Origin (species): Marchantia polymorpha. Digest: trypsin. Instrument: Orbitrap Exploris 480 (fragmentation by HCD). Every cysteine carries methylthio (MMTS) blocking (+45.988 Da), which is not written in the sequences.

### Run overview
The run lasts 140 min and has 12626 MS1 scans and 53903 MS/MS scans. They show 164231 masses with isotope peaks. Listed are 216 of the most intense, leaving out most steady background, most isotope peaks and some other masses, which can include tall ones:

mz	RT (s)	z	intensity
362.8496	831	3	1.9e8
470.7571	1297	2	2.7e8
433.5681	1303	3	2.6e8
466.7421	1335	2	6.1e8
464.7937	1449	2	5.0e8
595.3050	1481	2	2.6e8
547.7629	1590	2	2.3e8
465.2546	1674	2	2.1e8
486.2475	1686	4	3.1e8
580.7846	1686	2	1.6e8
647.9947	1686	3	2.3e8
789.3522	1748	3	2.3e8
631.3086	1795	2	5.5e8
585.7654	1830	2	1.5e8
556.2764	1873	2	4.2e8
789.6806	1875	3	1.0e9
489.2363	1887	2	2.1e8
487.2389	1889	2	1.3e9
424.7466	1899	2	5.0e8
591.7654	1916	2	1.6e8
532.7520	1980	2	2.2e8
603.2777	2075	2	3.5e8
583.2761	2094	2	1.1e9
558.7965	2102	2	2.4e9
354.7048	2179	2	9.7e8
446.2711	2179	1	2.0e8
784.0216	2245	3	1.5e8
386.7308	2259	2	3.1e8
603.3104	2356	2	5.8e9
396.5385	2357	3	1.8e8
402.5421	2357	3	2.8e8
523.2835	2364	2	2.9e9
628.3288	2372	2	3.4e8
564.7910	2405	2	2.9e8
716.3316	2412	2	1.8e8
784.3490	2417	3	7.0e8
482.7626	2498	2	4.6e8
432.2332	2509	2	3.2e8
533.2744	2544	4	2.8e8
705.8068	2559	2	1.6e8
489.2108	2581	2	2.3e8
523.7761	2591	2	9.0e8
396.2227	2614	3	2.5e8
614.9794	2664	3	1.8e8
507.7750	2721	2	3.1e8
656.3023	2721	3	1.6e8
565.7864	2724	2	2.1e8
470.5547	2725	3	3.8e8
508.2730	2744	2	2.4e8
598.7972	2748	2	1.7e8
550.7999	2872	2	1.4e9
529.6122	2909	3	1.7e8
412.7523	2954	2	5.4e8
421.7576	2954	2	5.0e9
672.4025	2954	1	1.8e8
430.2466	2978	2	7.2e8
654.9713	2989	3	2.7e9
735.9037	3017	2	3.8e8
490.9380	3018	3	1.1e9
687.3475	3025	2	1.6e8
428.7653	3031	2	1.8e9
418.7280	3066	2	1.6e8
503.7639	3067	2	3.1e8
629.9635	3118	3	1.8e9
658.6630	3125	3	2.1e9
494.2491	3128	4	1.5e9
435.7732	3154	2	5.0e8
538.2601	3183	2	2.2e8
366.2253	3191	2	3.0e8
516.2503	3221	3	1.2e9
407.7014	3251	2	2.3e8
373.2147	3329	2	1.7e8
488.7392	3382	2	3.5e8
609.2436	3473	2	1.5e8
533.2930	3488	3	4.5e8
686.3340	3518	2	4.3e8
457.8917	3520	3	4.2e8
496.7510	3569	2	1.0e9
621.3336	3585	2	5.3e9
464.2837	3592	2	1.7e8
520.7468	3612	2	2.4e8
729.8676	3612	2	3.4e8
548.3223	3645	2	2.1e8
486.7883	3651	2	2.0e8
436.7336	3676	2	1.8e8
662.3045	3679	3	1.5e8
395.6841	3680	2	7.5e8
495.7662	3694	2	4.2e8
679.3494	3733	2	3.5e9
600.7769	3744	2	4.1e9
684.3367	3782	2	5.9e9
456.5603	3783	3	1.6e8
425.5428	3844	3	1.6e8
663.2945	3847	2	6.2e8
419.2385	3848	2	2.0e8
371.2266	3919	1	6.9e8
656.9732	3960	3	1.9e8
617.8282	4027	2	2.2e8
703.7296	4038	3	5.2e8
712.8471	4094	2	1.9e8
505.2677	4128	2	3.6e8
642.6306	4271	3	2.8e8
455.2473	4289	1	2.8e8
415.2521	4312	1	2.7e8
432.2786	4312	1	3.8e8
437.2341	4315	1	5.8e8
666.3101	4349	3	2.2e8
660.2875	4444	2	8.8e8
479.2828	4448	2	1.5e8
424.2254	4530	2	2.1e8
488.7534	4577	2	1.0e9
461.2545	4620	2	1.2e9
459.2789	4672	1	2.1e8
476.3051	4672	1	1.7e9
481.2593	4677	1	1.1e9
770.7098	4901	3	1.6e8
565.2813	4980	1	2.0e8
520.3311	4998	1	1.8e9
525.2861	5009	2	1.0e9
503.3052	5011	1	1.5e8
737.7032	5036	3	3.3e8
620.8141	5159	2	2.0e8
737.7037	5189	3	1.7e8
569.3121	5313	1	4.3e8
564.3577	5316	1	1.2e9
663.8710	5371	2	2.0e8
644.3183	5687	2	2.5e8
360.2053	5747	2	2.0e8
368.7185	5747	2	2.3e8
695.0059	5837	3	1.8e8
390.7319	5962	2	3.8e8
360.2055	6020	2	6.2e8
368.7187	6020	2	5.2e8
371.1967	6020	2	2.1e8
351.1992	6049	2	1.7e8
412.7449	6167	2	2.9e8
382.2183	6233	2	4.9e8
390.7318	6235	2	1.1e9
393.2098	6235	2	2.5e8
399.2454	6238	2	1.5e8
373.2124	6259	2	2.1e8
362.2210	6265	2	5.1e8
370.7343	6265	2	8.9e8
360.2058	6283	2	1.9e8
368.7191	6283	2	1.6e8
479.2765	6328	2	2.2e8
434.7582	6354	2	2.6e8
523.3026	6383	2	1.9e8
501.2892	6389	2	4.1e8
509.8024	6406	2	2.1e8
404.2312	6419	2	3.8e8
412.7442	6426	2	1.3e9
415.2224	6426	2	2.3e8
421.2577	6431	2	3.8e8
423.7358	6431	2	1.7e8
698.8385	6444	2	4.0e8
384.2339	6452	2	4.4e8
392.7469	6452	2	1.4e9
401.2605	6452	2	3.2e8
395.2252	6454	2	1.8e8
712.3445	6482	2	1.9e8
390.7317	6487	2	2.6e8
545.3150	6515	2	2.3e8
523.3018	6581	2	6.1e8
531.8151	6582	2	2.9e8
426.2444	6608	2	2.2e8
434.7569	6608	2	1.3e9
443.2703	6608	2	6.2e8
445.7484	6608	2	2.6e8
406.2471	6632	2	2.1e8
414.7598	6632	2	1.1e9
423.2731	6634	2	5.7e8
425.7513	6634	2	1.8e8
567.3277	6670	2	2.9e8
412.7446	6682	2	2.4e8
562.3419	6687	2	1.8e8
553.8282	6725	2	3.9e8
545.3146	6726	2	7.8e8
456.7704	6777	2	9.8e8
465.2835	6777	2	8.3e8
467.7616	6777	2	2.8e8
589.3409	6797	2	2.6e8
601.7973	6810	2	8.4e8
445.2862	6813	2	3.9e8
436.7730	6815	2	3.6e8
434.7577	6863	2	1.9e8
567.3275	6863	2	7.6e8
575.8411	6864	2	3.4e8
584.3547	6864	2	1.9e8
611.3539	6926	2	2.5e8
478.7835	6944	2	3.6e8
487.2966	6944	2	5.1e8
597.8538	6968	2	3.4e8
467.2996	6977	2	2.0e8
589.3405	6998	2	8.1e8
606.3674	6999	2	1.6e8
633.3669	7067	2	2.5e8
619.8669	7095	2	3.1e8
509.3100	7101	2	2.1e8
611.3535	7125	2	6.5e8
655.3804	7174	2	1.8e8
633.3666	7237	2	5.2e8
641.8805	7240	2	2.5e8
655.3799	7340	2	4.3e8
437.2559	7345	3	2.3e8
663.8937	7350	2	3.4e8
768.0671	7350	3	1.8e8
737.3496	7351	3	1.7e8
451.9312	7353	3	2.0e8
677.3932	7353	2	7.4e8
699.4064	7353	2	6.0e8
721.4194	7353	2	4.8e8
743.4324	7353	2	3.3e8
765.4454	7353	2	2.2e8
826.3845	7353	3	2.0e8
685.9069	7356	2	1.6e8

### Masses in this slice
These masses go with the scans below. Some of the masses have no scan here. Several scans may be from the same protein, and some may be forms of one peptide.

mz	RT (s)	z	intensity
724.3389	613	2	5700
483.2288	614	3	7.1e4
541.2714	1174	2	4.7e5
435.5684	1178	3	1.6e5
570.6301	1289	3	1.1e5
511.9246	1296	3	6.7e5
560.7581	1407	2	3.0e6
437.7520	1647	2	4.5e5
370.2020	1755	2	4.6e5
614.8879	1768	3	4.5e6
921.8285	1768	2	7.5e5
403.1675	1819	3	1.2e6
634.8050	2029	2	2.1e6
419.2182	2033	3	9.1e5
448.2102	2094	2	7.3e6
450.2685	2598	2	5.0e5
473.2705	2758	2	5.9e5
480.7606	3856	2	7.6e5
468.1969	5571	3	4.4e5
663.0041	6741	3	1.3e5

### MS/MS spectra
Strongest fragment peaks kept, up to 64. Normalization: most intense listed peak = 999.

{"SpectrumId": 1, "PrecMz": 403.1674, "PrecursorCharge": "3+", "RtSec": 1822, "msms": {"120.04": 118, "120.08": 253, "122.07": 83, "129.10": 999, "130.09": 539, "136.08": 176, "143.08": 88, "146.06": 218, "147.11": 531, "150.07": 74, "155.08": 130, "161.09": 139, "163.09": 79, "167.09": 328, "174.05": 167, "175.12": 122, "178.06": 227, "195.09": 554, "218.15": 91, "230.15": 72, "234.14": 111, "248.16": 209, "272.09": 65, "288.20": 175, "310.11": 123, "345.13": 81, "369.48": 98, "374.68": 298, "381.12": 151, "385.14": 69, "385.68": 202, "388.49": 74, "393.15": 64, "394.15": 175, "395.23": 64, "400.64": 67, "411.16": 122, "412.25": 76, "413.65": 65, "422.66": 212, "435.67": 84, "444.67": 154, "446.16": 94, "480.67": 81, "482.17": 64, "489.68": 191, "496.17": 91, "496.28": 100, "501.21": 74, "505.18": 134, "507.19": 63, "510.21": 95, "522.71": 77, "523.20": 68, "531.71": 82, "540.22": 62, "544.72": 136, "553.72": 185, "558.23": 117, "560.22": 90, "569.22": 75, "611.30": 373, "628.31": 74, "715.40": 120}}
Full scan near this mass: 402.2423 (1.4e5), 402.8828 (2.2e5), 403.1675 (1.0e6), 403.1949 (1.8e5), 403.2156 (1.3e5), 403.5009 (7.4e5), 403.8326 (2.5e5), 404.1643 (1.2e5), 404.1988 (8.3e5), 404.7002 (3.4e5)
Peptide matches: unidentified

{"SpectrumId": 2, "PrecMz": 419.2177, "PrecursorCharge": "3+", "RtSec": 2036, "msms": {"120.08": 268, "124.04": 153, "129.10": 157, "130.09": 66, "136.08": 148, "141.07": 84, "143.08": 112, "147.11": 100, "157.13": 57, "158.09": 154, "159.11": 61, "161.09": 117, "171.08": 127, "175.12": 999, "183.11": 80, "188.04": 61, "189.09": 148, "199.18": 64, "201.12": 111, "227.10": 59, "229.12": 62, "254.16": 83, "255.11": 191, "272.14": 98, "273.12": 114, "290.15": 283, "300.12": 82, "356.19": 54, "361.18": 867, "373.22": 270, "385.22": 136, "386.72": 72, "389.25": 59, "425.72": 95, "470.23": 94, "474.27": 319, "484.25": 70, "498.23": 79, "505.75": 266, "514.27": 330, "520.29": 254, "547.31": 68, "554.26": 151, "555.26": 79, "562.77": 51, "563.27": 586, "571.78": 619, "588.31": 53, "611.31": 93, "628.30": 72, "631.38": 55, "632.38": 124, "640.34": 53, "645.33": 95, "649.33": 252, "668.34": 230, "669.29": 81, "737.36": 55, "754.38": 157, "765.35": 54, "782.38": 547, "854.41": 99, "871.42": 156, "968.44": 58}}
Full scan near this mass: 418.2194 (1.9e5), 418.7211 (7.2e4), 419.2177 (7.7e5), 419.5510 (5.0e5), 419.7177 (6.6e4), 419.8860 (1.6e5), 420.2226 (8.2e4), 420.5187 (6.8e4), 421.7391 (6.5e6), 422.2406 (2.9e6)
Peptide matches:
* LDRPEGNLADR [0.99]
Source protein: Fe2OG dioxygenase domain-containing protein (Mp_1g16590, A0AAF6AQW4)
Labelled peaks: 175.12 -> y1; 290.15 -> y2; 361.18 -> y3; 474.27 -> y4; 588.31 -> y5; 645.33 -> y6; 871.42 -> y8; 514.27 -> y9 2+; 571.78 -> y10 2+; 229.12 -> b2; 385.22 -> b3; 611.31 -> b5; 668.34 -> b6; 782.38 -> b7; 158.09 -> y1-NH3; 272.14 -> y2-H2O; 273.12 -> y2-NH3; 628.30 -> y6-NH3; 854.41 -> y8-NH3; 505.75 -> y9-NH3 2+; 562.77 -> y10-H2O 2+; 563.27 -> y10-NH3 2+; 765.35 -> b7-NH3; 201.12 -> a2; 640.34 -> a6; 754.38 -> a7; 227.10 -> internal PE; 254.16 -> internal RP; 356.19 -> internal GNLA; 498.23 -> internal DRPE

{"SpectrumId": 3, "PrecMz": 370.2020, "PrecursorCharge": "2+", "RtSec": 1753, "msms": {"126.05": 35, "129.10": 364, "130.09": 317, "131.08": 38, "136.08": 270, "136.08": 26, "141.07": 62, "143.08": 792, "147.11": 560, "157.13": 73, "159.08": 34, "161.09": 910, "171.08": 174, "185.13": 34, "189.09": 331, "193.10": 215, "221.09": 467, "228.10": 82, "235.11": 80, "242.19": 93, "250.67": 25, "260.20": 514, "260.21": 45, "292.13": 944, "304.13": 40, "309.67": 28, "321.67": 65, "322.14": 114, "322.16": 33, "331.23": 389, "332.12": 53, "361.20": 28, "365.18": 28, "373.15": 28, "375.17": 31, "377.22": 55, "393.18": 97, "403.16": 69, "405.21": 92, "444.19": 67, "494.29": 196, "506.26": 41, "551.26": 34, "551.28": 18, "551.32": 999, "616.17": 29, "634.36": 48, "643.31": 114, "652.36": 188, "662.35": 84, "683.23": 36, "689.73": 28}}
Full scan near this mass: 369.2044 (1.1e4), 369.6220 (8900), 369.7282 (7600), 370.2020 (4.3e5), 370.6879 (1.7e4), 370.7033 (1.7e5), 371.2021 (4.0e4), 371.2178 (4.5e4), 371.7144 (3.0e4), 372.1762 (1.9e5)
Peptide matches:
* STGYALK [0.99]
Source protein: Water stress and hypersensitive response domain-containing protein (AXG93_4689s1100, A0A176WL85)
Labelled peaks: 147.11 -> y1; 260.20 -> y2; 331.23 -> y3; 494.29 -> y4; 551.32 -> y5; 652.36 -> y6; 189.09 -> b2; 129.10 -> y1-H2O; 130.09 -> y1-NH3; 242.19 -> y2-H2O; 634.36 -> y6-H2O; 171.08 -> b2-H2O; 228.10 -> b3-H2O; 161.09 -> a2; 361.20 -> precursor-H2O 2+; 131.08 -> internal TG-CO; 141.07 -> internal TG-H2O; 157.13 -> internal AL-CO; 159.08 -> internal TG; 185.13 -> internal AL; 193.10 -> internal GY-CO; 221.09 -> internal GY; 235.11 -> internal YA; 292.13 -> internal GYA; 304.13 -> internal TGY-H2O; 322.14 -> internal TGY; 393.18 -> internal TGYA; 405.21 -> internal GYAL; 136.08 -> imm. Y

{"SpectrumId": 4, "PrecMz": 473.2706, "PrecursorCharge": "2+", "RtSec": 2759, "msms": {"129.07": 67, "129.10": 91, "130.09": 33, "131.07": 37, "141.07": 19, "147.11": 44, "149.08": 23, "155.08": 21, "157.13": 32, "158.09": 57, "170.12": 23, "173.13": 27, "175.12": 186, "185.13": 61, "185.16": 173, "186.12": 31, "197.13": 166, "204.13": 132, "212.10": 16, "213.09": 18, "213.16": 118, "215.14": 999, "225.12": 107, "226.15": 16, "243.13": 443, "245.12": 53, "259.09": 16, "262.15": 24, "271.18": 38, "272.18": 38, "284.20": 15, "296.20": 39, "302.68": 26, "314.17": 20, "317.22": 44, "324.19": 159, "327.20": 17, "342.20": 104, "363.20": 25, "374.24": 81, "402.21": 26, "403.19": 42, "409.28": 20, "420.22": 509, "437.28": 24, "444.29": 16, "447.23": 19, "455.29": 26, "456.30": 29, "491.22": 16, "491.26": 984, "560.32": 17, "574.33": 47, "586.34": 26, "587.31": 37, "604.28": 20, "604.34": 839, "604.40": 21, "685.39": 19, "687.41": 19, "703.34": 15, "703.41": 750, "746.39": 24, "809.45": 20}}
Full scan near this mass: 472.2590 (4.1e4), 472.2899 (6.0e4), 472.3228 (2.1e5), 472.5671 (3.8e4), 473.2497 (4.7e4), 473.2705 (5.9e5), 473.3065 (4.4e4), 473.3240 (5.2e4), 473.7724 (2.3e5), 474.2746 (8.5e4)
Peptide matches:
* EIVLAGTSR [0.99]
Source protein: Uncharacterized protein (AXG93_4324s1310, A0A176VZX2)
Labelled peaks: 175.12 -> y1; 262.15 -> y2; 363.20 -> y3; 420.22 -> y4; 491.26 -> y5; 604.34 -> y6; 302.68 -> y6 2+; 703.41 -> y7; 243.13 -> b2; 342.20 -> b3; 158.09 -> y1-NH3; 245.12 -> y2-NH3; 402.21 -> y4-H2O; 403.19 -> y4-NH3; 587.31 -> y6-NH3; 685.39 -> y7-H2O; 225.12 -> b2-H2O; 324.19 -> b3-H2O; 437.28 -> b4-H2O; 215.14 -> a2; 129.07 -> internal AG; 157.13 -> internal LA-CO; 185.13 -> internal LA; 185.16 -> internal IV-CO; 213.16 -> internal IV; 284.20 -> internal VLA

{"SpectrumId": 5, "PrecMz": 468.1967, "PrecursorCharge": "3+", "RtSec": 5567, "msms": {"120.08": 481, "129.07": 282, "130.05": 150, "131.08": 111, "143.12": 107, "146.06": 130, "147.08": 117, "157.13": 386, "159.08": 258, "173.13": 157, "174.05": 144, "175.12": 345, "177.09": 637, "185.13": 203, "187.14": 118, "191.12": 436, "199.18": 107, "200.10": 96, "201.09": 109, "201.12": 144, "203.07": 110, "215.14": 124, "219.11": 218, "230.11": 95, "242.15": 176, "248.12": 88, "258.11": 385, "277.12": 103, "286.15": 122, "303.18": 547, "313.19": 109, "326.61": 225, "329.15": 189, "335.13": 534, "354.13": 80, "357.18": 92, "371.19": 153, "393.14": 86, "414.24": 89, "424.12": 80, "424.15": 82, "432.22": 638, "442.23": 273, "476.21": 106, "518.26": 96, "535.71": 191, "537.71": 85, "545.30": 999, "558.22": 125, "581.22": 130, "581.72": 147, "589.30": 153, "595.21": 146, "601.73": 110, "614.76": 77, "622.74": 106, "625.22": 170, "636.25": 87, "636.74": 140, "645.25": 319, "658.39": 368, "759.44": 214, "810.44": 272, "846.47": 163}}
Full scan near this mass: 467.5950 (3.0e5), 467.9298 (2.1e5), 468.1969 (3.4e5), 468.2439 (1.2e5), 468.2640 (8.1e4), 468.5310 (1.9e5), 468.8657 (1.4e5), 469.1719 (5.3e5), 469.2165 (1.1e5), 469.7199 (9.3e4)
Peptide matches: unassigned
A peptide near this m/z would explain some peaks: LAGAELSTLLEQR/3 at m/z 467.59, with 175.12 -> y1; 185.13 -> b2; 242.15 -> b3; 303.18 -> y2; 313.19 -> b4; 432.22 -> y3; 442.23 -> b5; 545.30 -> y4; 658.39 -> y5; 759.44 -> y6; 846.47 -> y7

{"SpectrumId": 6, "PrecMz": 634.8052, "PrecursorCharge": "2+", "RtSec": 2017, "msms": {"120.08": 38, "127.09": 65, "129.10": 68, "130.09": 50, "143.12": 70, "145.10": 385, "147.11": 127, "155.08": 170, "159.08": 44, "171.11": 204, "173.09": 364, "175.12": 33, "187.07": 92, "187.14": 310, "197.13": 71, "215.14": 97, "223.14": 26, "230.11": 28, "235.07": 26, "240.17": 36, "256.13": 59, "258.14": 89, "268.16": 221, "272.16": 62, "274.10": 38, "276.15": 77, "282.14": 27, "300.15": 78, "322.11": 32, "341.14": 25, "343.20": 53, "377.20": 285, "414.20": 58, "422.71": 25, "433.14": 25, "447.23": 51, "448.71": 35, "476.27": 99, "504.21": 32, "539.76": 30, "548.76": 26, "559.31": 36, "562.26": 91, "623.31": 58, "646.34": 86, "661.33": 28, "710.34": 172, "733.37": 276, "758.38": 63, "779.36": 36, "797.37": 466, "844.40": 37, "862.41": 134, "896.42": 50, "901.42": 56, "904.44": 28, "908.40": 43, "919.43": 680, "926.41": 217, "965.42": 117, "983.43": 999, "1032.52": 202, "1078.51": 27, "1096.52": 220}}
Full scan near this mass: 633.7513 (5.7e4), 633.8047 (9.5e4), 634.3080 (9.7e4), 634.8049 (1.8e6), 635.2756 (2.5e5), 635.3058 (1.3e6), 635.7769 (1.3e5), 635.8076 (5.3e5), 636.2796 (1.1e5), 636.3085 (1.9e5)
Peptide matches:
* ATLGESSM(+15.99)VTEK [0.99]
Source protein: Water stress and hypersensitive response domain-containing protein (AXG93_4689s1100, A0A176WL85)
Labelled peaks: 147.11 -> y1; 276.15 -> y2; 377.20 -> y3; 476.27 -> y4; 623.31 -> y5; 710.34 -> y6; 797.37 -> y7; 926.41 -> y8; 983.43 -> y9; 1096.52 -> y10; 548.76 -> y10 2+; 173.09 -> b2; 343.20 -> b4; 129.10 -> y1-H2O; 130.09 -> y1-NH3; 258.14 -> y2-H2O; 559.31 -> y5-CH4SO; 646.34 -> y6-CH4SO; 733.37 -> y7-CH4SO; 779.36 -> y7-H2O; 862.41 -> y8-CH4SO; 908.40 -> y8-H2O; 919.43 -> y9-CH4SO; 965.42 -> y9-H2O; 1032.52 -> y10-CH4SO; 1078.51 -> y10-H2O; 539.76 -> y10-H2O 2+; 155.08 -> b2-H2O; 268.16 -> b3-H2O; 145.10 -> a2; 143.12 -> internal LG-CO; 159.08 -> internal GE-CO; 171.11 -> internal LG; 187.07 -> internal GE; 187.14 -> internal TL-CO; 197.13 -> internal TL-H2O; 215.14 -> internal TL; 235.07 -> internal SM(+15.99); 272.16 -> internal TLG; 274.10 -> internal GES; 282.14 -> internal LGE-H2O; 300.15 -> internal LGE; 322.11 -> internal SSM(+15.99)

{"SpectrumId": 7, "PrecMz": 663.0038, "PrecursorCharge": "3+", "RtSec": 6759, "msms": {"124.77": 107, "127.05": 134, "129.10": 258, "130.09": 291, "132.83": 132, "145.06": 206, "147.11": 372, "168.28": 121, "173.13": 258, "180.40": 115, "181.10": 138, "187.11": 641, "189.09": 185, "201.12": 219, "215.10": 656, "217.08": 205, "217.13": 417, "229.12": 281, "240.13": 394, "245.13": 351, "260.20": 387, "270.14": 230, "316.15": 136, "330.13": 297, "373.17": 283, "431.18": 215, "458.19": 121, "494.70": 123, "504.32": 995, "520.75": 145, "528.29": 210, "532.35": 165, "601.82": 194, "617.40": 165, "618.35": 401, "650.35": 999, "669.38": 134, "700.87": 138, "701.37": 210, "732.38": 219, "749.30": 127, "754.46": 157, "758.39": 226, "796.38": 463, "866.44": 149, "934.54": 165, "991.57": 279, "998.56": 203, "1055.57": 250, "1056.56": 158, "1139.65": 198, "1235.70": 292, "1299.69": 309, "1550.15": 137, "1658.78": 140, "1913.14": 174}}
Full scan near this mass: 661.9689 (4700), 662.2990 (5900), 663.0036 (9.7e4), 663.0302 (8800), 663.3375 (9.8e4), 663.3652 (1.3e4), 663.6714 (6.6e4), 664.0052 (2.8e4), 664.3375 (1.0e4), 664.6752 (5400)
Peptide matches:
* GSIDVDTPFGPM(+15.99)HLPFLK [0.99]
Source protein: Water stress and hypersensitive response domain-containing protein (AXG93_4689s1100, A0A176WL85)
Labelled peaks: 147.11 -> y1; 260.20 -> y2; 504.32 -> y4; 617.40 -> y5; 754.46 -> y6; 998.56 -> y8; 1055.57 -> y9; 528.29 -> y9 2+; 601.82 -> y10 2+; 1299.69 -> y11; 650.35 -> y11 2+; 700.87 -> y12 2+; 758.39 -> y13 2+; 145.06 -> b2; 373.17 -> b4; 129.10 -> y1-H2O; 130.09 -> y1-NH3; 991.57 -> y9-CH4SO; 1235.70 -> y11-CH4SO; 618.35 -> y11-CH4SO 2+; 127.05 -> b2-H2O; 240.13 -> b3-H2O; 173.13 -> internal SI-CO; 187.11 -> internal DV-CO; 189.09 -> internal DT-CO; 201.12 -> internal SI; 215.10 -> internal DV; 217.08 -> internal DT; 217.13 -> internal PF-CO; 229.12 -> internal ID; 245.13 -> internal PF; 316.15 -> internal SID; 330.13 -> internal DVD; 431.18 -> internal DVDT; 701.37 -> y12 2+ iso1

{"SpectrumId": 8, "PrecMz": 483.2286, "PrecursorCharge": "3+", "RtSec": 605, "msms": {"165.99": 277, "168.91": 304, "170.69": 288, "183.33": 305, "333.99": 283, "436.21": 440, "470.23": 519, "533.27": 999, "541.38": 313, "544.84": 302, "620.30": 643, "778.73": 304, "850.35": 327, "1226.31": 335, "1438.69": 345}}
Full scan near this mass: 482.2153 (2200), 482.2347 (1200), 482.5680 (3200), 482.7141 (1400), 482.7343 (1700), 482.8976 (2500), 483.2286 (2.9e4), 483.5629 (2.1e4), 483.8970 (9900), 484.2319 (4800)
Peptide matches:
* RTPDKDDSPSSSR [0.90]
Source protein: histidine kinase (Mp_4g11010, A0AAF6B8N5)
Labelled peaks: 436.21 -> y4; 533.27 -> y5; 620.30 -> y6; 850.35 -> y8; 470.23 -> b4

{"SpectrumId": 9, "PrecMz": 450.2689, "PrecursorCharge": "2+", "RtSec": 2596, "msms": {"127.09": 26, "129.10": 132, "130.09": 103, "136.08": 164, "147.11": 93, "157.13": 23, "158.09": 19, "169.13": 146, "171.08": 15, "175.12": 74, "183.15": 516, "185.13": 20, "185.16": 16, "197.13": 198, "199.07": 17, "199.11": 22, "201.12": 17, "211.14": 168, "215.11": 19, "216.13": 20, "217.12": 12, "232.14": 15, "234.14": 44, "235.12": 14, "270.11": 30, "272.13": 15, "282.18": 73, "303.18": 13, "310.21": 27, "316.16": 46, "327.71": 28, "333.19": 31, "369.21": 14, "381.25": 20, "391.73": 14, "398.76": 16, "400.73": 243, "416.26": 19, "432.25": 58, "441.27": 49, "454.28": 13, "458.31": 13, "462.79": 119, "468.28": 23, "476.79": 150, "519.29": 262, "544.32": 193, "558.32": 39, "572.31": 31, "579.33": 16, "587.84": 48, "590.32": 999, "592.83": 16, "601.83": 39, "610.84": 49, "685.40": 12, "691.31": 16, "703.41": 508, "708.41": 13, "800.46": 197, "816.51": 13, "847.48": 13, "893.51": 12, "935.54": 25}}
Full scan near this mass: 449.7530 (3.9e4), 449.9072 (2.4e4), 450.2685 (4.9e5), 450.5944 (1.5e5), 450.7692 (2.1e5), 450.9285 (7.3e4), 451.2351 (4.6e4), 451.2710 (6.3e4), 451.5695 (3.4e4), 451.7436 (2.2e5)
Peptide matches:
* VPIASVTGR [0.99]
Source protein: phosphoenolpyruvate carboxykinase (ATP) (AXG93_3556s1140, A0A176WIR7)
Labelled peaks: 175.12 -> y1; 232.14 -> y2; 333.19 -> y3; 432.25 -> y4; 519.29 -> y5; 590.32 -> y6; 703.41 -> y7; 800.46 -> y8; 400.73 -> y8 2+; 197.13 -> b2; 310.21 -> b3; 381.25 -> b4; 468.28 -> b5; 158.09 -> y1-NH3; 215.11 -> y2-NH3; 316.16 -> y3-NH3; 572.31 -> y6-H2O; 685.40 -> y7-H2O; 391.73 -> y8-H2O 2+; 169.13 -> a2; 441.27 -> precursor-H2O 2+; 157.13 -> internal IA-CO; 183.15 -> internal PI-CO; 185.13 -> internal IA; 201.12 -> internal VT; 211.14 -> internal PI; 282.18 -> internal PIA; 369.21 -> internal PIAS

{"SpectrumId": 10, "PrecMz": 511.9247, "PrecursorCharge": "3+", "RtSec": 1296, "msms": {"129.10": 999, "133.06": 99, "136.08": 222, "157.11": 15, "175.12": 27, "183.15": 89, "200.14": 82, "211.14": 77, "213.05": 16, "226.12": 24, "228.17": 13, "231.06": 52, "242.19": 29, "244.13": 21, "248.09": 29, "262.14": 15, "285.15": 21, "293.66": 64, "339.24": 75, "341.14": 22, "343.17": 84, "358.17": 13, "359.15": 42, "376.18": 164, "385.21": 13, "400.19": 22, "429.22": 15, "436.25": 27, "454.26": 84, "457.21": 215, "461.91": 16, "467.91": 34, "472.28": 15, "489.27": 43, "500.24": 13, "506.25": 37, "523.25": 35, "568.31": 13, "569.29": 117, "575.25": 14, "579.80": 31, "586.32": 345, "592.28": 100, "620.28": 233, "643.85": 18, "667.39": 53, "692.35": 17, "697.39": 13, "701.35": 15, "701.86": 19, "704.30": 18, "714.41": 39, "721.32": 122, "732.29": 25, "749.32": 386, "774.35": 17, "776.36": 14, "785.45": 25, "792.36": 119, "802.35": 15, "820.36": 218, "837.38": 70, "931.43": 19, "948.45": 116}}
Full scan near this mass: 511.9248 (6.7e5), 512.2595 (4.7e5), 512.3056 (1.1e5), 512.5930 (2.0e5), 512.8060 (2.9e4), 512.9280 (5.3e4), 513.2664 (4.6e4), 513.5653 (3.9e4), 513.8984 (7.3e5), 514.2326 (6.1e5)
Peptide matches:
* RADGGYEAKPIKDN [0.99]
Source protein: Fatty acid hydroxylase domain-containing protein (AXG93_1842s1040, A0A176WDW7)
Labelled peaks: 133.06 -> y1; 248.09 -> y2; 376.18 -> y3; 489.27 -> y4; 586.32 -> y5; 293.66 -> y5 2+; 714.41 -> y6; 785.45 -> y7; 343.17 -> b3; 400.19 -> b4; 457.21 -> b5; 620.28 -> b6; 749.32 -> b7; 820.36 -> b8; 948.45 -> b9; 523.25 -> b10 2+; 579.80 -> b11 2+; 643.85 -> b12 2+; 701.35 -> b13 2+; 231.06 -> y2-NH3; 358.17 -> y3-H2O; 359.15 -> y3-NH3; 568.31 -> y5-H2O; 569.29 -> y5-NH3; 285.15 -> y5-NH3 2+; 697.39 -> y6-NH3; 732.29 -> b7-NH3; 802.35 -> b8-H2O; 931.43 -> b9-NH3; 692.35 -> b13-H2O 2+; 429.22 -> a5; 592.28 -> a6; 721.32 -> a7; 792.36 -> a8; 506.25 -> precursor-NH3 3+; 183.15 -> internal PI-CO; 200.14 -> internal AK; 211.14 -> internal PI; 242.19 -> internal IK; 244.13 -> internal KD; 339.24 -> internal KPI; 454.26 -> internal PIKD; 136.08 -> imm. Y; 701.86 -> b13 2+ iso1

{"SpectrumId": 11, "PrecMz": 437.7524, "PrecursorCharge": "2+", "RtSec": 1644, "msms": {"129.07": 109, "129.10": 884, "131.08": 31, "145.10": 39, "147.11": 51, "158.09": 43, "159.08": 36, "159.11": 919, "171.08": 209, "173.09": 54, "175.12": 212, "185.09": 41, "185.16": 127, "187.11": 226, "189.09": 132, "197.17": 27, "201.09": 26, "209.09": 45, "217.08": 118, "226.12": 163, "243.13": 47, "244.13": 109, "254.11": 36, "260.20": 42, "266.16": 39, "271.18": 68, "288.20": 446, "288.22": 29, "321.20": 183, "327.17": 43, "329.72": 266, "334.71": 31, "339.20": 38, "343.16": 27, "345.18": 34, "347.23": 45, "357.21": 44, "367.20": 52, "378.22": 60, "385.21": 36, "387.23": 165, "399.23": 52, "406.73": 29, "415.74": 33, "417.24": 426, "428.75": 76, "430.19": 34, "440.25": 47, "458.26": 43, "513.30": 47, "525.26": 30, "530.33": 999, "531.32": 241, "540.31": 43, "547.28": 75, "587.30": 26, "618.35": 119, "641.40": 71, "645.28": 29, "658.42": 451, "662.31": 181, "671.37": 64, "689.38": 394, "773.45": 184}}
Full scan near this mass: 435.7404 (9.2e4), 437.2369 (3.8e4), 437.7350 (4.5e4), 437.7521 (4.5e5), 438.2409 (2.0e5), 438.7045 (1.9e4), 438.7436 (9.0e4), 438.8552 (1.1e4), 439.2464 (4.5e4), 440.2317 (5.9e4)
Peptide matches:
* TDKLEIR [0.95]
Source protein: 4-alpha-glucanotransferase (AXG93_1175s1080, A0A176VMC8)
Labelled peaks: 175.12 -> y1; 288.20 -> y2; 417.24 -> y3; 530.33 -> y4; 658.42 -> y5; 329.72 -> y5 2+; 773.45 -> y6; 387.23 -> y6 2+; 217.08 -> b2; 345.18 -> b3; 458.26 -> b4; 587.30 -> b5; 158.09 -> y1-NH3; 271.18 -> y2-NH3; 399.23 -> y3-H2O; 513.30 -> y4-NH3; 641.40 -> y5-NH3; 321.20 -> y5-NH3 2+; 378.22 -> y6-H2O 2+; 327.17 -> b3-H2O; 440.25 -> b4-H2O; 189.09 -> a2; 428.75 -> precursor-H2O 2+; 243.13 -> internal LE; 244.13 -> internal DK; 357.21 -> internal DKL

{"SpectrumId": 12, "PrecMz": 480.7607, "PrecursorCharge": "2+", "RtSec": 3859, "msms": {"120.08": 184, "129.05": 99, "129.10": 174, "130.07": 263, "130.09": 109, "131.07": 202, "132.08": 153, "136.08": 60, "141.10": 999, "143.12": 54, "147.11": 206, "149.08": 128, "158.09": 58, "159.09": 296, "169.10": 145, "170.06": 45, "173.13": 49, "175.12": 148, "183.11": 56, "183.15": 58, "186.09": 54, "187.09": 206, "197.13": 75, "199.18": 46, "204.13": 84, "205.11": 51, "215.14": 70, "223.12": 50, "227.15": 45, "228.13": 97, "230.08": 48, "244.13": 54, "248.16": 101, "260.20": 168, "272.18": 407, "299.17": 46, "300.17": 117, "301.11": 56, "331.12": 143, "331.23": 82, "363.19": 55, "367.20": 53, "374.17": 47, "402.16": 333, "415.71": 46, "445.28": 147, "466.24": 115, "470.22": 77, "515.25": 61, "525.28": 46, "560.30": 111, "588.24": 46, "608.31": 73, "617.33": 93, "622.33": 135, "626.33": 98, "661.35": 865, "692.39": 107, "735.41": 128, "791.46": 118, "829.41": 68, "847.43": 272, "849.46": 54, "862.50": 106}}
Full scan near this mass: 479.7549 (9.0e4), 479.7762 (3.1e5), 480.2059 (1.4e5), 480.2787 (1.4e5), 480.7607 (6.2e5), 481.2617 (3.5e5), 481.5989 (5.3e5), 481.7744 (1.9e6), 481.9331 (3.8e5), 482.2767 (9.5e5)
Peptide matches:
* LWTDNALK [0.99]
Source protein: 4-alpha-glucanotransferase (AXG93_1175s1080, A0A176VMC8)
Labelled peaks: 147.11 -> y1; 260.20 -> y2; 331.23 -> y3; 445.28 -> y4; 560.30 -> y5; 661.35 -> y6; 847.43 -> y7; 300.17 -> b2; 129.10 -> y1-H2O; 130.09 -> y1-NH3; 829.41 -> y7-H2O; 415.71 -> y7-NH3 2+; 272.18 -> a2; 299.17 -> internal NAL; 301.11 -> internal DNA; 331.12 -> internal TDN; 402.16 -> internal TDNA; 159.09 -> imm. W

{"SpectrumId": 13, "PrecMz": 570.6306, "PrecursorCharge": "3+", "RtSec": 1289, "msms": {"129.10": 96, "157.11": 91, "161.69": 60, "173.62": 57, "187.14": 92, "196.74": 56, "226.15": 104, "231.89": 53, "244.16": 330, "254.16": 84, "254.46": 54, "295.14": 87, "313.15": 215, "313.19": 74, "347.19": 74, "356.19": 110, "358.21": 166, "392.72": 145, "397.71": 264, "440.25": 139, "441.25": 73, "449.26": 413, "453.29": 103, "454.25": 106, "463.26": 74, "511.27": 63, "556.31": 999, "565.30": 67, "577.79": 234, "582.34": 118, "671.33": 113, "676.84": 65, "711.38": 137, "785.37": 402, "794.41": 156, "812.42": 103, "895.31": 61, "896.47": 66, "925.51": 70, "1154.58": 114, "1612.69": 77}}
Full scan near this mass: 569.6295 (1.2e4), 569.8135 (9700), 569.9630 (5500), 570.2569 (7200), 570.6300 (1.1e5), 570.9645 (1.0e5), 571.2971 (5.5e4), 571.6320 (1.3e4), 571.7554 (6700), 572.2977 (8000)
Peptide matches:
* RPAKEETINDPTNPK [0.99]
Source protein: 4-alpha-glucanotransferase (AXG93_1175s1080, A0A176VMC8)
Labelled peaks: 244.16 -> y2; 358.21 -> y3; 556.31 -> y5; 671.33 -> y6; 785.37 -> y7; 254.16 -> b2; 453.29 -> b4; 582.34 -> b5; 711.38 -> b6; 356.19 -> b6 2+; 812.42 -> b7; 925.51 -> b8; 463.26 -> b8 2+; 1154.58 -> b10; 577.79 -> b10 2+; 676.84 -> b12 2+; 129.10 -> y1-H2O; 226.15 -> y2-H2O; 441.25 -> y4-H2O; 347.19 -> b6-H2O 2+; 794.41 -> b7-H2O; 397.71 -> b7-H2O 2+; 454.25 -> b8-H2O 2+; 295.14 -> internal PTN-H2O; 313.15 -> internal PTN

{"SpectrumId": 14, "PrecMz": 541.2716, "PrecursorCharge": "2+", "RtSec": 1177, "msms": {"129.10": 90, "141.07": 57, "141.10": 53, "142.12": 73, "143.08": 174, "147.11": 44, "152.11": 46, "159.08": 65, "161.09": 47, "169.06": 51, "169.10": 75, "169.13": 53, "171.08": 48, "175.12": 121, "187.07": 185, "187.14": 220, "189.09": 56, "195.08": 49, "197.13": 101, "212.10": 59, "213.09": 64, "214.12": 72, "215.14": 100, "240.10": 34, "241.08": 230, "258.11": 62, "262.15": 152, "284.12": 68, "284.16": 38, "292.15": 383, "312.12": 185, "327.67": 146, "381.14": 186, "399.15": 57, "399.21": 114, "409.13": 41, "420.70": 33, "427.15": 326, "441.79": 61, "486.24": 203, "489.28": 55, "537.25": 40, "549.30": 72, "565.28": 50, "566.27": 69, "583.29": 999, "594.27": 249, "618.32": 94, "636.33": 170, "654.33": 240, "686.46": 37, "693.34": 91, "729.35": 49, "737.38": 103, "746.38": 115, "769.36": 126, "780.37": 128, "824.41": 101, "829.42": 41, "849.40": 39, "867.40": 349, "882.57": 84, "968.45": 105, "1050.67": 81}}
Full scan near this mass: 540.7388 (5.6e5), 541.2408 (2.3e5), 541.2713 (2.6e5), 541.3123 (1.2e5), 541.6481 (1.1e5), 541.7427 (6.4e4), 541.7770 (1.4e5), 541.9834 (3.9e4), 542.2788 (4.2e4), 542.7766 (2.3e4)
Peptide matches:
* LTSSVGSSSEK [0.99]
Source protein: Fe2OG dioxygenase domain-containing protein (Mp_1g16590, A0AAF6AQW4)
Labelled peaks: 147.11 -> y1; 537.25 -> y5; 594.27 -> y6; 693.34 -> y7; 780.37 -> y8; 867.40 -> y9; 968.45 -> y10; 215.14 -> b2; 129.10 -> y1-H2O; 849.40 -> y9-H2O; 197.13 -> b2-H2O; 284.16 -> b3-H2O; 187.14 -> a2

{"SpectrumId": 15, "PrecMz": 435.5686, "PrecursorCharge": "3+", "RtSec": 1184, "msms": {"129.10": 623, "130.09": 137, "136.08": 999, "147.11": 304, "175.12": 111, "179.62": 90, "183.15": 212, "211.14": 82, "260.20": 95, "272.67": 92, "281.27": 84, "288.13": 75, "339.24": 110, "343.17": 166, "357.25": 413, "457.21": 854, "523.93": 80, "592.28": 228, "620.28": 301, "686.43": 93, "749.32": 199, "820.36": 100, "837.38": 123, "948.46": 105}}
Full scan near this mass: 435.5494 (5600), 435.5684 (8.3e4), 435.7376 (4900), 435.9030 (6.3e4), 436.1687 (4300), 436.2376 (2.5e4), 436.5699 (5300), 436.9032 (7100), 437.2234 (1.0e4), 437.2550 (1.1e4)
Compared with scan 10, this peptide measures about 229.07 Da lighter. The peaks in common include that scan's b3, b5, b6, b7, b8 and b9. Moved by the same mass: scan 10's y3 to 147.11 (y1 here), y4 to 260.20 (y2 here), y5 to 357.25 (y3 here).
Peptide matches:
* RADGGYEAKPIK [0.99]
Source protein: Fatty acid hydroxylase domain-containing protein (AXG93_1842s1040, A0A176WDW7)
Labelled peaks: 147.11 -> y1; 260.20 -> y2; 357.25 -> y3; 343.17 -> b3; 457.21 -> b5; 620.28 -> b6; 749.32 -> b7; 820.36 -> b8; 948.46 -> b9; 129.10 -> y1-H2O; 130.09 -> y1-NH3; 339.24 -> y3-H2O; 592.28 -> a6; 183.15 -> internal PI-CO; 211.14 -> internal PI; 136.08 -> imm. Y

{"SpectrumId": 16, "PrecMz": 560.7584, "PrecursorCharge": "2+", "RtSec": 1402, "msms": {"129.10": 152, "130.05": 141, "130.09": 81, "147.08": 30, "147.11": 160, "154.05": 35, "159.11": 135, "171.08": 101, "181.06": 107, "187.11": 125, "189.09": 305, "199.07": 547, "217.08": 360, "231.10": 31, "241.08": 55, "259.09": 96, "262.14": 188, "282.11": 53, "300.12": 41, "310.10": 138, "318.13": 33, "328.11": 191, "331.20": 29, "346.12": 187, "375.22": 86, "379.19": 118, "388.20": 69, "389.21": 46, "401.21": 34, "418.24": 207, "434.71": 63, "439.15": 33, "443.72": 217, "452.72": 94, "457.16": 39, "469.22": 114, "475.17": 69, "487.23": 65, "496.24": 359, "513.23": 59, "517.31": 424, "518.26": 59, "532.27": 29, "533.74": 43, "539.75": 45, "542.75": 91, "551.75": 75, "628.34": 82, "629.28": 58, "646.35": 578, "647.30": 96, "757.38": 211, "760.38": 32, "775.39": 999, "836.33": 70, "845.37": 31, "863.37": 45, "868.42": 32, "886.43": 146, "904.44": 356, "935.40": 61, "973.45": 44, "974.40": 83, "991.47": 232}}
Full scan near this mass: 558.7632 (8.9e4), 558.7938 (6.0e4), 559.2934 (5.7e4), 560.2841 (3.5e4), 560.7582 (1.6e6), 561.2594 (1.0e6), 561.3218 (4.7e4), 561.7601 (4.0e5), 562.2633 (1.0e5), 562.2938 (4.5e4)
Peptide matches:
* (+42.01)-SSEEEVRDK [0.99]
Source protein: Water stress and hypersensitive response domain-containing protein (AXG93_4689s1100, A0A176WL85)
Labelled peaks: 147.11 -> y1; 262.14 -> y2; 418.24 -> y3; 517.31 -> y4; 646.35 -> y5; 775.39 -> y6; 388.20 -> y6 2+; 904.44 -> y7; 452.72 -> y7 2+; 991.47 -> y8; 496.24 -> y8 2+; 130.05 -> b1; 217.08 -> b2; 346.12 -> b3; 475.17 -> b4; 974.40 -> b8; 129.10 -> y1-H2O; 130.09 -> y1-NH3; 401.21 -> y3-NH3; 628.34 -> y5-H2O; 757.38 -> y6-H2O; 379.19 -> y6-H2O 2+; 886.43 -> y7-H2O; 443.72 -> y7-H2O 2+; 973.45 -> y8-H2O; 487.23 -> y8-H2O 2+; 199.07 -> b2-H2O; 328.11 -> b3-H2O; 457.16 -> b4-H2O; 189.09 -> a2; 318.13 -> a3; 551.75 -> precursor-H2O 2+; 231.10 -> internal EE-CO; 241.08 -> internal EE-H2O; 259.09 -> internal EE

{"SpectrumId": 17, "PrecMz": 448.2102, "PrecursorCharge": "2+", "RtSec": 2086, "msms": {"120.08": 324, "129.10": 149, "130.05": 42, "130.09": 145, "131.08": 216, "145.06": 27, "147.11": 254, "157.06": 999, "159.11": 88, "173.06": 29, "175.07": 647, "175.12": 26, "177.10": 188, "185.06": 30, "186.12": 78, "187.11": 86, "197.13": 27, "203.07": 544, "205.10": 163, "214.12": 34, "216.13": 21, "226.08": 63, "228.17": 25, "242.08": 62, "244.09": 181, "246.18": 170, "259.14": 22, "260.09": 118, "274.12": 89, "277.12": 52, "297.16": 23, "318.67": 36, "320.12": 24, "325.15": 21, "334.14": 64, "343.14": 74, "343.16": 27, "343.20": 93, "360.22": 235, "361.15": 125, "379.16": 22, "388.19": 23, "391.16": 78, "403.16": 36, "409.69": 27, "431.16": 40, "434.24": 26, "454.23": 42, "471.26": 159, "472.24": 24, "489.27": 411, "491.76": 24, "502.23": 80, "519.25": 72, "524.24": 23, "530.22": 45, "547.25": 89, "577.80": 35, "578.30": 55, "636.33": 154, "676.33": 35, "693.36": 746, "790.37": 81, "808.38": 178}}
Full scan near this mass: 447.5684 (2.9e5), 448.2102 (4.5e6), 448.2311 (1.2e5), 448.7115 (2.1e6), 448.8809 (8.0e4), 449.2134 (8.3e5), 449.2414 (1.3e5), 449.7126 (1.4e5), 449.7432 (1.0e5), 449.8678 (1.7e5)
Peptide matches:
* SDGFENVK [0.99]
Source protein: Uncharacterized protein (AXG93_4324s1310, A0A176VZX2)
Labelled peaks: 147.11 -> y1; 246.18 -> y2; 360.22 -> y3; 489.27 -> y4; 636.33 -> y5; 318.67 -> y5 2+; 693.36 -> y6; 808.38 -> y7; 203.07 -> b2; 260.09 -> b3; 129.10 -> y1-H2O; 130.09 -> y1-NH3; 228.17 -> y2-H2O; 343.20 -> y3-NH3; 471.26 -> y4-H2O; 472.24 -> y4-NH3; 676.33 -> y6-NH3; 790.37 -> y7-H2O; 185.06 -> b2-H2O; 242.08 -> b3-H2O; 175.07 -> a2; 145.06 -> internal DG-CO; 173.06 -> internal DG; 177.10 -> internal GF-CO; 186.12 -> internal NV-CO; 205.10 -> internal GF; 214.12 -> internal NV; 226.08 -> internal EN-H2O; 244.09 -> internal EN; 277.12 -> internal FE; 320.12 -> internal DGF; 325.15 -> internal ENV-H2O; 334.14 -> internal GFE; 343.16 -> internal ENV; 391.16 -> internal FEN; 120.08 -> imm. F

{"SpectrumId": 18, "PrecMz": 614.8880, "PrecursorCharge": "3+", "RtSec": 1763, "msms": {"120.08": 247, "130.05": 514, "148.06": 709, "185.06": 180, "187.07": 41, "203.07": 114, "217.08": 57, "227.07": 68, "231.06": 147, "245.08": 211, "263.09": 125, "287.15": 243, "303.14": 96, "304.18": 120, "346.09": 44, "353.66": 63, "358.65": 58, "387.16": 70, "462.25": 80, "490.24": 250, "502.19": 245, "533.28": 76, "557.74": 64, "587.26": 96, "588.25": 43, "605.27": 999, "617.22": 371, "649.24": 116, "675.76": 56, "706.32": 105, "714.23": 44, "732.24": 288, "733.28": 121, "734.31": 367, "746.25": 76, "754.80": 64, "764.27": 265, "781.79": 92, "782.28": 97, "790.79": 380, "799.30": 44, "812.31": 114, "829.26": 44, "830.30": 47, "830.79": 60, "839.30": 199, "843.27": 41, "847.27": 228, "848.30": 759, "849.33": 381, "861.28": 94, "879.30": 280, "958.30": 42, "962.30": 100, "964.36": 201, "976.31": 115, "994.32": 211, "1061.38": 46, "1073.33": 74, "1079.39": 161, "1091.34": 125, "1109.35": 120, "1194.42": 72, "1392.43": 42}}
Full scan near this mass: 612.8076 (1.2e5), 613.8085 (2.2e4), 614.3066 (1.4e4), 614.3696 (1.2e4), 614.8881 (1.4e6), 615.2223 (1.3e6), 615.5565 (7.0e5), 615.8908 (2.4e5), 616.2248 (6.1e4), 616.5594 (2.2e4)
Peptide matches:
* FRGEDEDDDDRDDDE [0.98]
Source protein: Water stress and hypersensitive response domain-containing protein (AXG93_4689s1100, A0A176WL85)
Labelled peaks: 148.06 -> y1; 263.09 -> y2; 649.24 -> y5; 764.27 -> y6; 879.30 -> y7; 994.32 -> y8; 1109.35 -> y9; 304.18 -> b2; 490.24 -> b4; 605.27 -> b5; 303.14 -> b5 2+; 734.31 -> b6; 849.33 -> b7; 964.36 -> b8; 1079.39 -> b9; 1194.42 -> b10; 675.76 -> b11 2+; 733.28 -> b12 2+; 790.79 -> b13 2+; 848.30 -> b14 2+; 130.05 -> y1-H2O; 245.08 -> y2-H2O; 746.25 -> y6-H2O; 861.28 -> y7-H2O; 976.31 -> y8-H2O; 1091.34 -> y9-H2O; 287.15 -> b2-NH3; 587.26 -> b5-H2O; 358.65 -> b6-H2O 2+; 1061.38 -> b9-H2O; 781.79 -> b13-H2O 2+; 839.30 -> b14-H2O 2+; 462.25 -> a4; 706.32 -> a6; 187.07 -> internal GE; 203.07 -> internal DD-CO; 231.06 -> internal DD; 346.09 -> internal DDD; 387.16 -> internal DDR; 502.19 -> internal DDDR; 120.08 -> imm. F; 782.28 -> b13-H2O 2+ iso1

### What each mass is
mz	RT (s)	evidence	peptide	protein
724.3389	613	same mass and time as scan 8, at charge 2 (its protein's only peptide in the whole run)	RTPDKDDSPSSSR	histidine kinase (A0AAF6B8N5) (rests on one peptide)
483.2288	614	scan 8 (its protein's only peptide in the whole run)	RTPDKDDSPSSSR	histidine kinase (A0AAF6B8N5) (rests on one peptide)
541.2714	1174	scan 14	LTSSVGSSSEK	Fe2OG dioxygenase domain-containing protein (A0AAF6AQW4)
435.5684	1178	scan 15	RADGGYEAKPIK	Fatty acid hydroxylase domain-containing protein (A0A176WDW7)
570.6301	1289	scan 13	RPAKEETINDPTNPK	4-alpha-glucanotransferase (A0A176VMC8)
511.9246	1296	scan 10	RADGGYEAKPIKDN	Fatty acid hydroxylase domain-containing protein (A0A176WDW7)
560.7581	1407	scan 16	(+42.01)-SSEEEVRDK	Water stress and hypersensitive response domain-containing protein (A0A176WL85)
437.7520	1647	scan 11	TDKLEIR	4-alpha-glucanotransferase (A0A176VMC8)
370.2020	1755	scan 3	STGYALK	Water stress and hypersensitive response domain-containing protein (A0A176WL85)
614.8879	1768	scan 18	FRGEDEDDDDRDDDE	Water stress and hypersensitive response domain-containing protein (A0A176WL85)
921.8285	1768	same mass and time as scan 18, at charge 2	FRGEDEDDDDRDDDE	Water stress and hypersensitive response domain-containing protein (A0A176WL85)
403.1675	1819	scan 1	no label	-
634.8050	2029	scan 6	ATLGESSM(+15.99)VTEK	Water stress and hypersensitive response domain-containing protein (A0A176WL85)
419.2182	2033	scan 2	LDRPEGNLADR	Fe2OG dioxygenase domain-containing protein (A0AAF6AQW4)
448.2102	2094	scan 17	SDGFENVK	Uncharacterized protein (A0A176VZX2)
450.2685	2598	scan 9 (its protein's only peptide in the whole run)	VPIASVTGR	phosphoenolpyruvate carboxykinase (ATP) (A0A176WIR7) (rests on one peptide)
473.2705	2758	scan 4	EIVLAGTSR	Uncharacterized protein (A0A176VZX2)
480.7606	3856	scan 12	LWTDNALK	4-alpha-glucanotransferase (A0A176VMC8)
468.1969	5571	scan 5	no label	-
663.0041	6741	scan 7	GSIDVDTPFGPM(+15.99)HLPFLK	Water stress and hypersensitive response domain-containing protein (A0A176WL85)

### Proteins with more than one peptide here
- Scans 2 and 14: 2 peptides of Fe2OG dioxygenase domain-containing protein (Mp_1g16590, A0AAF6AQW4). These scans cover residues 280-290 and 745-755 of its 832 residues.
- Scans 3, 6, 7, 16 and 18: 5 peptides of Water stress and hypersensitive response domain-containing protein (AXG93_4689s1100, A0A176WL85). These scans cover residues 2-10, 226-237, 271-295 and 302-316 of its 340 residues.
- Scans 4 and 17: 2 peptides of Uncharacterized protein (AXG93_4324s1310, A0A176VZX2). These scans cover residues 54-61 and 410-418 of its 591 residues.
- Scans 10 and 15: 2 peptides of Fatty acid hydroxylase domain-containing protein (AXG93_1842s1040, A0A176WDW7). These scans cover residues 244-257 of its 257 residues.
- Scans 11, 12 and 13: 3 peptides of 4-alpha-glucanotransferase (AXG93_1175s1080, A0A176VMC8). These scans cover residues 743-750, 888-902 and 993-999 of its 1003 residues.